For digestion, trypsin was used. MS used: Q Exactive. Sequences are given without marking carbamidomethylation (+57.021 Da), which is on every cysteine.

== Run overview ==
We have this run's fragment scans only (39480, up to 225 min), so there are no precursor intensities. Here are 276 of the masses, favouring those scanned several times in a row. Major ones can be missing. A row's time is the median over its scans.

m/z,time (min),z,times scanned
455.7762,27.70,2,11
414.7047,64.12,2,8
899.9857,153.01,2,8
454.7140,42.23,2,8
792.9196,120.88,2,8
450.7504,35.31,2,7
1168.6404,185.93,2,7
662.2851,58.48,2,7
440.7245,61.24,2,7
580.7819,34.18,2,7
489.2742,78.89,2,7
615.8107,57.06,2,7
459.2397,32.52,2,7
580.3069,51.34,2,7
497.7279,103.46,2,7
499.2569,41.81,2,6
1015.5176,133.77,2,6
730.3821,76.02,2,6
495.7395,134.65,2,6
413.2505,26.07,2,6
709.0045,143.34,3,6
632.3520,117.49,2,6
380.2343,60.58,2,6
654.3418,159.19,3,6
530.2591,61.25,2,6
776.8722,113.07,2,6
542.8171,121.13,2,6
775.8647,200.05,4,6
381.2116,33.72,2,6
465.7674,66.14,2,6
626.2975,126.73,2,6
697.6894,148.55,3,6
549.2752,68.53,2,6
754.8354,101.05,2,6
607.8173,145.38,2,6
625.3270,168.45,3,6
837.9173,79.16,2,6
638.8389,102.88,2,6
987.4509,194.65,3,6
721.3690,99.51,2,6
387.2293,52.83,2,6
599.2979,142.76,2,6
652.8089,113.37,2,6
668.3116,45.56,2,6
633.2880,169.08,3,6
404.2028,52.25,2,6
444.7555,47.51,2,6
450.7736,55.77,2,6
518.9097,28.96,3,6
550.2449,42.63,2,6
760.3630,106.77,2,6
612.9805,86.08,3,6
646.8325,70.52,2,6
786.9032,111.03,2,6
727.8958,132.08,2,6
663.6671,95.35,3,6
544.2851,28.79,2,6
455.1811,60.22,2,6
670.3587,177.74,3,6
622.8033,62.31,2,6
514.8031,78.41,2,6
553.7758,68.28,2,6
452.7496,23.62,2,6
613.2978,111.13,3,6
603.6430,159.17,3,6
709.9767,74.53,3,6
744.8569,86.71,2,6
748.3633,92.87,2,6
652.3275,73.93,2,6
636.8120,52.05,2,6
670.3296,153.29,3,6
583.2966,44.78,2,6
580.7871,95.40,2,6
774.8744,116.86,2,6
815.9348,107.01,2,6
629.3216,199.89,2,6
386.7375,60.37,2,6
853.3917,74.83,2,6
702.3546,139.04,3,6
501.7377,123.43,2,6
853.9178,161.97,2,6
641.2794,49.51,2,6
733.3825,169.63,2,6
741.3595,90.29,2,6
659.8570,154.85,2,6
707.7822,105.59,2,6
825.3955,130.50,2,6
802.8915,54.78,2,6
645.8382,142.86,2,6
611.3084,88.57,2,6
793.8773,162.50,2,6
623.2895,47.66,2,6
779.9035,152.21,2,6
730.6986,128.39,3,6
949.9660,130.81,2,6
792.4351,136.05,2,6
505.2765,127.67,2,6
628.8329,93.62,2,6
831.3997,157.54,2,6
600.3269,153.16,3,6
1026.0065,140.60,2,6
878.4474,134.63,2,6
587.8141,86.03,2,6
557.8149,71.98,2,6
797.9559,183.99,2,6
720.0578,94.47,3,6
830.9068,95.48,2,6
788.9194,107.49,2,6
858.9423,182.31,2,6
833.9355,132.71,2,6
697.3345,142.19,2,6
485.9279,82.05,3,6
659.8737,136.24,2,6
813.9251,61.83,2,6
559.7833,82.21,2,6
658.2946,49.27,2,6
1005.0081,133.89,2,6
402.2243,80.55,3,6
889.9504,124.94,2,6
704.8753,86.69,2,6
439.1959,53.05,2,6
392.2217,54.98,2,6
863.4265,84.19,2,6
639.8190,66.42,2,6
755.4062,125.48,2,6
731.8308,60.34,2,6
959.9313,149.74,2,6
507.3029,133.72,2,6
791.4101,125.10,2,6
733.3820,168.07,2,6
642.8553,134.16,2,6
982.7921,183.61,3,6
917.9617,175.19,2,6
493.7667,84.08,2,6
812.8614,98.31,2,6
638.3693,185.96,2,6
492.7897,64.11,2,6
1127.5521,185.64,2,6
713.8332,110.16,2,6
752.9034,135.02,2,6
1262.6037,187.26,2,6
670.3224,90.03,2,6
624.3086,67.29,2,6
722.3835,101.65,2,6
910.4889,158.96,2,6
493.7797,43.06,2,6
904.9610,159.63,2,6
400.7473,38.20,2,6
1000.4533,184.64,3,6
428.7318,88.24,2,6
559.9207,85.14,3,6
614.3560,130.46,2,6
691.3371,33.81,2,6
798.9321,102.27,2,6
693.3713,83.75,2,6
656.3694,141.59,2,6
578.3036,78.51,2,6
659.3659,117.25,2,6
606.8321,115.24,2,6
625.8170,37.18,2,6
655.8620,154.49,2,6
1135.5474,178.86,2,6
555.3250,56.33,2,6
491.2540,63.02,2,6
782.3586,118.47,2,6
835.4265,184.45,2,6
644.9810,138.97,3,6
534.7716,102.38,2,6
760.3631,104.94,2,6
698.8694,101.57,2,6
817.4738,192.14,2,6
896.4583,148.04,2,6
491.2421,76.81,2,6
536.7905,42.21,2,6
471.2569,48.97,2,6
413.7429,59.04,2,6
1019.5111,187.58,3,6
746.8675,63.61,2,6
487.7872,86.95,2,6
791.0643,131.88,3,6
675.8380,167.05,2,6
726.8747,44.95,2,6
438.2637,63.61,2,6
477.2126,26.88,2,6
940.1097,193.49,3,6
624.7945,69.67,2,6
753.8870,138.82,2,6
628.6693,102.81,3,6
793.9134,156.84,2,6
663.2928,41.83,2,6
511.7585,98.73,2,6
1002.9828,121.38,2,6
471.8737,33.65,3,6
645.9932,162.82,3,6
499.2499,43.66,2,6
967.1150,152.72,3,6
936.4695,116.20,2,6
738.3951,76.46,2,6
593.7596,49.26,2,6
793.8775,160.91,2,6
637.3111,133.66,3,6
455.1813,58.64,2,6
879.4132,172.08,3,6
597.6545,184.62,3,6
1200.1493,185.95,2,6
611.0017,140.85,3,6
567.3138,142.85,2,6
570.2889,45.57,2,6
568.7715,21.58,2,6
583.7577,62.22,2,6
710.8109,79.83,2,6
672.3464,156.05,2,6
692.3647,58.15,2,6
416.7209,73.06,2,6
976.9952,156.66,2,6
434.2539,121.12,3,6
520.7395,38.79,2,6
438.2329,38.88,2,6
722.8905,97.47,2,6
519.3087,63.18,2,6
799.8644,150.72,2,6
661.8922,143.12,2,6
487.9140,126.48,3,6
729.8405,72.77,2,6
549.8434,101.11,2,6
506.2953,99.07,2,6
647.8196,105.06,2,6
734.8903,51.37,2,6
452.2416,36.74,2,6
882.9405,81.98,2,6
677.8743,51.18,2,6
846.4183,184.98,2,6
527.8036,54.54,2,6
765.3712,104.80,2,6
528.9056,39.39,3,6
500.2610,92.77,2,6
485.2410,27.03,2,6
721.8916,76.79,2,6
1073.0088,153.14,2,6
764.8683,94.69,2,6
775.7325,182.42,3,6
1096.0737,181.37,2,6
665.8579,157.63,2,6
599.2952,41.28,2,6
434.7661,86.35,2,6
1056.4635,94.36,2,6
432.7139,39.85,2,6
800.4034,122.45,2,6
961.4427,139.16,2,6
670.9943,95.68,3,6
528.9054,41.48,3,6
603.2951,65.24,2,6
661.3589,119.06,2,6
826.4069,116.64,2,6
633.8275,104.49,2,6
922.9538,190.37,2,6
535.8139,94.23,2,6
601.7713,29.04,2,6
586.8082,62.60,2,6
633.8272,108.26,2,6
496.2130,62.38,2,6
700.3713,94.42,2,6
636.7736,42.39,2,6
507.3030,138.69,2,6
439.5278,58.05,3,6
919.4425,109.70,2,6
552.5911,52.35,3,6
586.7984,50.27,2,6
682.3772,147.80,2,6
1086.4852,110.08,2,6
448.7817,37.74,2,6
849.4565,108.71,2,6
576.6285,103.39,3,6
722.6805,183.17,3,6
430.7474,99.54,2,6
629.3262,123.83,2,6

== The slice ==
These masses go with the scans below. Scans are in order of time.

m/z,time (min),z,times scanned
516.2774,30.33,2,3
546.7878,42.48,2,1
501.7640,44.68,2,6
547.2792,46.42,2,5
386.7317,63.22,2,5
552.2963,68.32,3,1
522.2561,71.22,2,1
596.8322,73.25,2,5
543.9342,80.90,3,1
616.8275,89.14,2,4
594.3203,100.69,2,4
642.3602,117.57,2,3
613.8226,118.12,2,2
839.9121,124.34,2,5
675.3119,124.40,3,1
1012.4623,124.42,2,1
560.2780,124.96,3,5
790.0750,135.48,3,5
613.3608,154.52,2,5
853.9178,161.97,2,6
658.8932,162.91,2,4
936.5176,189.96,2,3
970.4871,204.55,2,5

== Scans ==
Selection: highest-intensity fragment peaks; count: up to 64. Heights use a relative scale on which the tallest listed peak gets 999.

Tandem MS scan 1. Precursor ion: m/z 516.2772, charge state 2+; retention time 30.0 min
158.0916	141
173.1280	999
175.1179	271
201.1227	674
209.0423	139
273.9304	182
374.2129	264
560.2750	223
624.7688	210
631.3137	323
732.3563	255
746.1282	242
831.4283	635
Peptide matches:
- TVVTAADAAGR - 99%
What each peak is:
- 175.1179: y1
- 374.2129: y4
- 560.2750: y6
- 631.3137: y7
- 732.3563: y8
- 831.4283: y9
- 201.1227: b2
- 158.0916: y1-NH3
- 173.1280: a2

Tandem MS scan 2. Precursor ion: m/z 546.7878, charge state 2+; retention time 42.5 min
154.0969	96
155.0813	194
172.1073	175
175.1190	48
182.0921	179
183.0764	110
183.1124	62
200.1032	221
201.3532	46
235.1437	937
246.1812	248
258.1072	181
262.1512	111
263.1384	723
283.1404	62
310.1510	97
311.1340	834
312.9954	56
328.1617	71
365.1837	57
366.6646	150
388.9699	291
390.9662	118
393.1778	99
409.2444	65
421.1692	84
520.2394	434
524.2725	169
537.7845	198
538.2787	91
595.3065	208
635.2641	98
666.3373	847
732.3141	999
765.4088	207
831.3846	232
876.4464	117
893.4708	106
Peptide matches:
- QAQVAADYVK - 99%
What each peak is:
- 246.1812: y2
- 409.2444: y3
- 524.2725: y4
- 595.3065: y5
- 666.3373: y6
- 765.4088: y7
- 893.4708: y8
- 200.1032: b2
- 328.1617: b3
- 876.4464: y8-NH3
- 182.0921: b2-H2O
- 183.0764: b2-NH3
- 310.1510: b3-H2O
- 311.1340: b3-NH3
- 172.1073: a2
- 537.7845: prec-H2O 2+
- 538.2787: prec-NH3 2+
- 235.1437: int. YV-CO
- 258.1072: int. AAD
- 263.1384: int. YV
- 421.1692: int. AADY

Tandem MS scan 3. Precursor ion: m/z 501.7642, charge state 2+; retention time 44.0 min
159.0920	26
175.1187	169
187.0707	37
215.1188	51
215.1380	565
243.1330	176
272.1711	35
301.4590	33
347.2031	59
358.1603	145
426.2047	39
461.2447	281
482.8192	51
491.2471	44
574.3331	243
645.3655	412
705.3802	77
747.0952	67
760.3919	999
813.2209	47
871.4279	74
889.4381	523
Peptide matches:
- IEDALNATR - 99%
What each peak is:
- 175.1187: y1
- 347.2031: y3
- 461.2447: y4
- 574.3331: y5
- 645.3655: y6
- 760.3919: y7
- 889.4381: y8
- 243.1330: b2
- 358.1603: b3
- 871.4279: y8-H2O
- 215.1380: a2
- 187.0707: int. DA

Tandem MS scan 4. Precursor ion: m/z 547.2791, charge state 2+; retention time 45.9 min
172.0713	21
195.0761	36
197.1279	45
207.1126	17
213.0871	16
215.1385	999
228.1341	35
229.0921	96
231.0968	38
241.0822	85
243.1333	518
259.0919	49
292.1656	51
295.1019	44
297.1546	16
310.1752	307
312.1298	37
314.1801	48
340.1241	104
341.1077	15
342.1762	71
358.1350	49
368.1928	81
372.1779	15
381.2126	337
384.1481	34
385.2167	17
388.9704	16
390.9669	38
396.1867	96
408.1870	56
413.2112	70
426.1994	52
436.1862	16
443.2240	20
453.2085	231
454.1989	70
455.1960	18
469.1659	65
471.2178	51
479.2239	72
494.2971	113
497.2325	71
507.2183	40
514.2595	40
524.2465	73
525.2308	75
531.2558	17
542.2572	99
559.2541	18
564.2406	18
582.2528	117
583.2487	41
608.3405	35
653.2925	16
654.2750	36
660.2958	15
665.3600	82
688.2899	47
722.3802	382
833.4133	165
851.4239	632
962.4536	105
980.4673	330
Peptide matches:
- LEEGGNLAYK - 99%
What each peak is:
- 310.1752: y2
- 381.2126: y3
- 494.2971: y4
- 608.3405: y5
- 665.3600: y6
- 722.3802: y7
- 851.4239: y8
- 980.4673: y9
- 243.1333: b2
- 372.1779: b3
- 292.1656: y2-H2O
- 833.4133: y8-H2O
- 962.4536: y9-H2O
- 582.2528: b6-H2O
- 215.1385: a2
- 172.0713: int. GN
- 228.1341: int. NL
- 229.0921: int. GGN
- 231.0968: int. EE-CO
- 241.0822: int. EE-H2O
- 259.0919: int. EE
- 342.1762: int. GGNL
- 358.1350: int. EGGN

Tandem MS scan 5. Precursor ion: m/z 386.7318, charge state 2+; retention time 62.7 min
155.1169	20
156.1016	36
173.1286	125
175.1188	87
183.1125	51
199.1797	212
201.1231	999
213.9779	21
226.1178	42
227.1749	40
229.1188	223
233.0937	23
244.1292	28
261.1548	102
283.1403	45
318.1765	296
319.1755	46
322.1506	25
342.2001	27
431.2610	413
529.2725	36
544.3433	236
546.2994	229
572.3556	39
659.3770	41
Peptide matches:
- DLILGNK - 55%
- IDLVANK - 5%
Different peptides fit this precursor.
What each peak is for the leading candidate:
- 261.1548: y2
- 318.1765: y3
- 431.2610: y4
- 544.3433: y5
- 229.1188: b2
- 342.2001: b3
- 244.1292: y2-NH3
- 201.1231: a2
- 199.1797: int. LI-CO
- 227.1749: int. LI

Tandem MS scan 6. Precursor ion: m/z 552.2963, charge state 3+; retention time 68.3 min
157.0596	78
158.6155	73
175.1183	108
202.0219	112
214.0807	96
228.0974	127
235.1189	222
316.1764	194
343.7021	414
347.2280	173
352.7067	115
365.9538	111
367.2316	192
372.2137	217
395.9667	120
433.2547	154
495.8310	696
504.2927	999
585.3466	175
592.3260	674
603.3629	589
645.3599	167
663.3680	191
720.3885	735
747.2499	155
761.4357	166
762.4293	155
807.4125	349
Peptide matches:
- HPVVAVTGSSGAGTSTVK - 99%
What each peak is:
- 347.2280: y3
- 592.3260: y6
- 663.3680: y7
- 720.3885: y8
- 807.4125: y9
- 235.1189: b2
- 433.2547: b4
- 504.2927: b5
- 603.3629: b6
- 352.7067: b7 2+
- 761.4357: b8
- 645.3599: y7-H2O
- 316.1764: b3-H2O
- 585.3466: b6-H2O
- 343.7021: b7-H2O 2+
- 372.2137: b8-H2O 2+
- 367.2316: int. PVVA

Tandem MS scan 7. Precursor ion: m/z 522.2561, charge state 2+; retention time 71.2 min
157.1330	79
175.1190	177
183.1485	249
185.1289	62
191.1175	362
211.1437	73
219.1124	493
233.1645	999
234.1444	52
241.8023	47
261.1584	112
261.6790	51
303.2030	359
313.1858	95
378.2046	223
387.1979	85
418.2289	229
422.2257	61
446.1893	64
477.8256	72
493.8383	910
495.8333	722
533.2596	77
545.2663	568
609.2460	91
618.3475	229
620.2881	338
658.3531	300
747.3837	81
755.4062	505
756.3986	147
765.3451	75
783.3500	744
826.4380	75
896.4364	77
Peptide matches: unknown

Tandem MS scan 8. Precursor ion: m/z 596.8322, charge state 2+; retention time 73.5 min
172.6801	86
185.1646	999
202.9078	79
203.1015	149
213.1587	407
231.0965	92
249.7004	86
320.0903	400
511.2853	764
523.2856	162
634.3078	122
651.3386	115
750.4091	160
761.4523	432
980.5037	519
Peptide matches:
- LVTEVQNVYK - 90%
What each peak is:
- 523.2856: y4
- 651.3386: y5
- 750.4091: y6
- 980.5037: y8
- 213.1587: b2
- 634.3078: y5-NH3
- 185.1646: a2
- 203.1015: int. TE-CO
- 231.0965: int. TE

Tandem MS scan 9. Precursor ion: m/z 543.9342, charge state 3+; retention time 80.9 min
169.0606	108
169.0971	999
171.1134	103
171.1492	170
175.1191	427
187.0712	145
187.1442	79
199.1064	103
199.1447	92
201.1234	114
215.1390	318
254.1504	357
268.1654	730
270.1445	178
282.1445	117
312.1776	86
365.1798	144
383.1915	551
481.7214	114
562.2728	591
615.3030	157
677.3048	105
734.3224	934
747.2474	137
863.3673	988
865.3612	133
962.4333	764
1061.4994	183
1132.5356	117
Peptide matches:
- EGITPAVVEGDSYHR - 99%
What each peak is:
- 175.1191: y1
- 312.1776: y2
- 562.2728: y4
- 677.3048: y5
- 734.3224: y6
- 863.3673: y7
- 962.4333: y8
- 481.7214: y8 2+
- 1061.4994: y9
- 1132.5356: y10
- 615.3030: y11 2+
- 187.0712: b2
- 169.0606: b2-H2O
- 282.1445: b3-H2O
- 383.1915: b4-H2O
- 169.0971: int. PA
- 171.1134: int. GI
- 171.1492: int. VV-CO
- 187.1442: int. IT-CO
- 199.1064: int. TP
- 199.1447: int. VV
- 215.1390: int. IT
- 268.1654: int. PAV
- 270.1445: int. TPA

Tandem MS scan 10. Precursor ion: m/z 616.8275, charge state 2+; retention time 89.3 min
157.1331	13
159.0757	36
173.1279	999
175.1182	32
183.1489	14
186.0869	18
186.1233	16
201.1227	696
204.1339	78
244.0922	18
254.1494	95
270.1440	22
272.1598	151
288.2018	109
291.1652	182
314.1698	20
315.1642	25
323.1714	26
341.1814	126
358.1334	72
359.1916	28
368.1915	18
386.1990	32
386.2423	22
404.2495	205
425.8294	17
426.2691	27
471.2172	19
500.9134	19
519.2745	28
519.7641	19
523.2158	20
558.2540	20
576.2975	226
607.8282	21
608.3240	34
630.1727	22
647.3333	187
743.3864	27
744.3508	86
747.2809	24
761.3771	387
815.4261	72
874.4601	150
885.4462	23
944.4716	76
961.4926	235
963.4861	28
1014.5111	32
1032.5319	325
Peptide matches:
- SLASLNAGDLSGK - 99%
What each peak is:
- 204.1339: y2
- 291.1652: y3
- 404.2495: y4
- 519.2745: y5
- 576.2975: y6
- 647.3333: y7
- 761.3771: y8
- 874.4601: y9
- 961.4926: y10
- 1032.5319: y11
- 201.1227: b2
- 272.1598: b3
- 359.1916: b4
- 186.1233: y2-H2O
- 386.2423: y4-H2O
- 315.1642: y7-H2O 2+
- 744.3508: y8-NH3
- 944.4716: y10-NH3
- 1014.5111: y11-H2O
- 254.1494: b3-H2O
- 341.1814: b4-H2O
- 173.1279: a2
- 159.0757: int. AS
- 186.0869: int. NA
- 244.0922: int. AGD
- 358.1334: int. NAGD

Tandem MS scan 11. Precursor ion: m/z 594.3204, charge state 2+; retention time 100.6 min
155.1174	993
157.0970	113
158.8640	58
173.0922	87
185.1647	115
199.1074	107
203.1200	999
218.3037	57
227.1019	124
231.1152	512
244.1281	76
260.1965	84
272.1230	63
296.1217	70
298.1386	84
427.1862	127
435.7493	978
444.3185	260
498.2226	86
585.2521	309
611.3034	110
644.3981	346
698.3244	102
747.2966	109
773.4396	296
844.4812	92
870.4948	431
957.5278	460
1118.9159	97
Peptide matches:
- VMSPEAEAILK - 99%
What each peak is:
- 260.1965: y2
- 444.3185: y4
- 644.3981: y6
- 773.4396: y7
- 870.4948: y8
- 435.7493: y8 2+
- 957.5278: y9
- 231.1152: b2
- 203.1200: a2
- 199.1074: int. PE-CO
- 227.1019: int. PE
- 272.1230: int. AEA
- 298.1386: int. PEA
- 498.2226: int. PEAEA
- 611.3034: int. PEAEAI

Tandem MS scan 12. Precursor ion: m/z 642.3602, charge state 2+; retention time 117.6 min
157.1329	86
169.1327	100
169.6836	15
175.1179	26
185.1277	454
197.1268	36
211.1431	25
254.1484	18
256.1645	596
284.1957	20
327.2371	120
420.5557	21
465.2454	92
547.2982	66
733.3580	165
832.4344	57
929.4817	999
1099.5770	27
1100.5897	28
Peptide matches:
- IAAVPVGEAMLGR - 99%
What each peak is:
- 175.1179: y1
- 547.2982: y5
- 733.3580: y7
- 832.4344: y8
- 929.4817: y9
- 465.2454: y9 2+
- 1099.5770: y11
- 185.1277: b2
- 256.1645: b3
- 157.1329: a2
- 169.1327: int. VP-CO
- 197.1268: int. VP
- 254.1484: int. PVG
- 1100.5897: y11 isotope

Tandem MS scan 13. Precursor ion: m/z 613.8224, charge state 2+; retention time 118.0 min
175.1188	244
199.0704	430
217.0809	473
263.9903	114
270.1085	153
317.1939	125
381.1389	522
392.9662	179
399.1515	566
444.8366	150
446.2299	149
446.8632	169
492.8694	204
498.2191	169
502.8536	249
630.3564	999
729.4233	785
Peptide matches:
- (pyro)-QASEVVALEAAR - 99%
What each peak is:
- 175.1188: y1
- 317.1939: y3
- 630.3564: y6
- 729.4233: y7
- 270.1085: b3
- 399.1515: b4
- 498.2191: b5
- 381.1389: b4-H2O
- 199.0704: int. SE-H2O
- 217.0809: int. SE

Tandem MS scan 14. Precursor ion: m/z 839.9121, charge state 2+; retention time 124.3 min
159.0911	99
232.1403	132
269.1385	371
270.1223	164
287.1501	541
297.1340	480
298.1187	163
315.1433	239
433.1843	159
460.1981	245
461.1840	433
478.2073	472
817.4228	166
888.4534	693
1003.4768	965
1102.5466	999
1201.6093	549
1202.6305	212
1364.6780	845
Peptide matches:
- QWYVVDAENQTLGR - 99%
What each peak is:
- 232.1403: y2
- 817.4228: y7
- 888.4534: y8
- 1003.4768: y9
- 1102.5466: y10
- 1201.6093: y11
- 1364.6780: y12
- 315.1433: b2
- 478.2073: b3
- 297.1340: b2-H2O
- 298.1187: b2-NH3
- 460.1981: b3-H2O
- 461.1840: b3-NH3
- 287.1501: a2
- 159.0911: imm W

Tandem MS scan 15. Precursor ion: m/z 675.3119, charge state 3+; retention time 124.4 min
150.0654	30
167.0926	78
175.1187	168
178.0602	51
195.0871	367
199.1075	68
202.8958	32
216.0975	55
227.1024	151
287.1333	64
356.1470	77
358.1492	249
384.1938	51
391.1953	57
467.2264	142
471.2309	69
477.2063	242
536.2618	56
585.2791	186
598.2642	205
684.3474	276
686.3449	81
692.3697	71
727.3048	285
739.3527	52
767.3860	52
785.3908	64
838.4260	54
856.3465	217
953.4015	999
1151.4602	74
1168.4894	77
Peptide matches:
- GHYLNVTANTPEEMYER - 99%
What each peak is:
- 175.1187: y1
- 467.2264: y3
- 598.2642: y4
- 727.3048: y5
- 856.3465: y6
- 953.4015: y7
- 477.2063: y7 2+
- 1168.4894: y9
- 195.0871: b2
- 358.1492: b3
- 471.2309: b4
- 585.2791: b5
- 684.3474: b6
- 785.3908: b7
- 536.2618: b10 2+
- 287.1333: y2-NH3
- 1151.4602: y9-NH3
- 767.3860: b7-H2O
- 384.1938: b7-H2O 2+
- 838.4260: b8-H2O
- 167.0926: a2
- 199.1075: int. TP
- 216.0975: int. NT
- 227.1024: int. PE
- 356.1470: int. PEE
- 391.1953: int. YLN

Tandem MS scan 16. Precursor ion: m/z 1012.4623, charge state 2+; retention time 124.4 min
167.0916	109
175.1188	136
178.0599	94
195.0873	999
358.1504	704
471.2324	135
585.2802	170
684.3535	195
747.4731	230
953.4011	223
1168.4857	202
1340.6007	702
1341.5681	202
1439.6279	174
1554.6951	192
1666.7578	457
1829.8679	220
Same neutral mass as scan 15, in a different charge state and at about the same time. Shared peaks include that scan's b2, b3, b4, b5, b6, y1, y7 and y9.
Peptide matches:
- GHYLNVTANTPEEMYER - 99%
What each peak is:
- 175.1188: y1
- 953.4011: y7
- 1168.4857: y9
- 1340.6007: y11
- 1439.6279: y12
- 1666.7578: y14
- 1829.8679: y15
- 195.0873: b2
- 358.1504: b3
- 471.2324: b4
- 585.2802: b5
- 684.3535: b6
- 167.0916: a2

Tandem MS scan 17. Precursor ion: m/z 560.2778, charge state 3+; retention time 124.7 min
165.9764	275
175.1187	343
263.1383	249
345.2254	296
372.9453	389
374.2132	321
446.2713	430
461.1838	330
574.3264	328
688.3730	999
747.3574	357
Peptide matches:
- QWYVVDAENQTLGR - 90%
What each peak is:
- 175.1187: y1
- 345.2254: y3
- 446.2713: y4
- 574.3264: y5
- 688.3730: y6
- 461.1838: b3-NH3
- 263.1383: int. YV

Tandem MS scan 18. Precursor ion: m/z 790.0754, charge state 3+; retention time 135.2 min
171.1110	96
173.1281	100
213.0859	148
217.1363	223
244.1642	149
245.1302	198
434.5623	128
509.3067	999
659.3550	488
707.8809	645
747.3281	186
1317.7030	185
Peptide matches:
- MLIADPDPTPPPEGVSLEPPAPK - 60%
What each peak is:
- 244.1642: y2
- 509.3067: y5
- 1317.7030: y13
- 659.3550: y13 2+
- 707.8809: y14 2+
- 245.1302: b2
- 217.1363: a2
- 213.0859: int. DP

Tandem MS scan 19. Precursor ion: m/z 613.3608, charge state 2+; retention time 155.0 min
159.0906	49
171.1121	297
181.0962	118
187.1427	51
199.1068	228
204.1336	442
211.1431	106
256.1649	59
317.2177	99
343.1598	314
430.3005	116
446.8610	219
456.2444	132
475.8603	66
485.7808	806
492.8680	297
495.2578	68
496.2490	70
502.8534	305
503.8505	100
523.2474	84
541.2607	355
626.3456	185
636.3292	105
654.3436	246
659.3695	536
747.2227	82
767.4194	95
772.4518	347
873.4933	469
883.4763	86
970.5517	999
Peptide matches:
- AALPTINDLIGK - 99%
What each peak is:
- 204.1336: y2
- 317.2177: y3
- 430.3005: y4
- 659.3695: y6
- 772.4518: y7
- 873.4933: y8
- 970.5517: y9
- 485.7808: y9 2+
- 256.1649: b3
- 171.1121: int. IG
- 181.0962: int. PT-H2O
- 199.1068: int. PT
- 211.1431: int. LP
- 343.1598: int. IND
- 456.2444: int. INDL
- 541.2607: int. PTIND
- 654.3436: int. PTINDL

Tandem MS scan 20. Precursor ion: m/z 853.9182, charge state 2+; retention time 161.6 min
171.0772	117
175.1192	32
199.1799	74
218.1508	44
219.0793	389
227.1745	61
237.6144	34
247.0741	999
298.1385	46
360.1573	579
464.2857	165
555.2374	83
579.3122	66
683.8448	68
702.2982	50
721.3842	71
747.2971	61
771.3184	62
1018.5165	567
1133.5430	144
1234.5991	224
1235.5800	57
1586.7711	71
Peptide matches:
- DMLLTDPAEAADFVAK - 99%
What each peak is:
- 218.1508: y2
- 464.2857: y4
- 579.3122: y5
- 721.3842: y7
- 1018.5165: y10
- 1133.5430: y11
- 1234.5991: y12
- 247.0741: b2
- 360.1573: b3
- 219.0793: a2
- 199.1799: int. LL-CO
- 227.1745: int. LL
- 298.1385: int. PAE
- 555.2374: int. PAEAAD

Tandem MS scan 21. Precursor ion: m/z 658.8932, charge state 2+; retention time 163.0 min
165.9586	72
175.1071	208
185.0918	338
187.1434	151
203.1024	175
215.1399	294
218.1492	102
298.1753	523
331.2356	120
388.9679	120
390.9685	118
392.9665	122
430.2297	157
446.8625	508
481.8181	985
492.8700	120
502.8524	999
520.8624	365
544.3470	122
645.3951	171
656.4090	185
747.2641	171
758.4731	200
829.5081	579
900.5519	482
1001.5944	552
Peptide matches:
- TTLTAAITNVLAK - 99%
What each peak is:
- 218.1492: y2
- 331.2356: y3
- 544.3470: y5
- 645.3951: y6
- 758.4731: y7
- 829.5081: y8
- 900.5519: y9
- 1001.5944: y10
- 203.1024: b2
- 185.0918: b2-H2O
- 298.1753: b3-H2O
- 175.1071: a2
- 187.1434: int. TL-CO
- 215.1399: int. TL

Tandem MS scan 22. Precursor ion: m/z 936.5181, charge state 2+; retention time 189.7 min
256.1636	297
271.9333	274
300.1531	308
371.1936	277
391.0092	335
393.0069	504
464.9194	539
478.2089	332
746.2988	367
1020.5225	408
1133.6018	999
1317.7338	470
Peptide matches:
- AALADIAILTGGTLISEDK - 90%
What each peak is:
- 478.2089: y4
- 1020.5225: y10
- 1133.6018: y11
- 1317.7338: y13
- 256.1636: b3
- 300.1531: int. LAD
- 371.1936: int. ALAD

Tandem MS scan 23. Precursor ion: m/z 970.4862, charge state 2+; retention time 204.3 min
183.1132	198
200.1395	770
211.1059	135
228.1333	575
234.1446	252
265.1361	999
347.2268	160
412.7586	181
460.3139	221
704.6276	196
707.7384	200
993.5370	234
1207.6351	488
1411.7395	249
Peptide matches:
- NLDDAGFTIDEFAALLSK - 90%
What each peak is:
- 234.1446: y2
- 347.2268: y3
- 460.3139: y4
- 993.5370: y9
- 1207.6351: y11
- 1411.7395: y13
- 228.1333: b2
- 211.1059: b2-NH3
- 200.1395: a2

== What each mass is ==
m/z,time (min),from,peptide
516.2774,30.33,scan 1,TVVTAADAAGR
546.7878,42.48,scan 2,QAQVAADYVK
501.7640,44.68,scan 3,IEDALNATR
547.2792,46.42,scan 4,LEEGGNLAYK
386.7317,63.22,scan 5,DLILGNK (uncertain)
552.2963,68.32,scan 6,HPVVAVTGSSGAGTSTVK
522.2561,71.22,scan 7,unlabelled
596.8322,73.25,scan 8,LVTEVQNVYK
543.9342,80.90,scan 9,EGITPAVVEGDSYHR
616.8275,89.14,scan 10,SLASLNAGDLSGK
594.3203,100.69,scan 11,VMSPEAEAILK
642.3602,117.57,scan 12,IAAVPVGEAMLGR
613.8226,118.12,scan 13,(pyro)-QASEVVALEAAR
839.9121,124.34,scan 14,QWYVVDAENQTLGR
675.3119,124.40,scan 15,GHYLNVTANTPEEMYER
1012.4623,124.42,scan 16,GHYLNVTANTPEEMYER
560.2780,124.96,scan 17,QWYVVDAENQTLGR
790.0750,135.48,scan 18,MLIADPDPTPPPEGVSLEPPAPK (uncertain)
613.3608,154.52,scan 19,AALPTINDLIGK
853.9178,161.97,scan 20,DMLLTDPAEAADFVAK
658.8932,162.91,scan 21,TTLTAAITNVLAK
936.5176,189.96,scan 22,AALADIAILTGGTLISEDK
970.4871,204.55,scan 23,NLDDAGFTIDEFAALLSK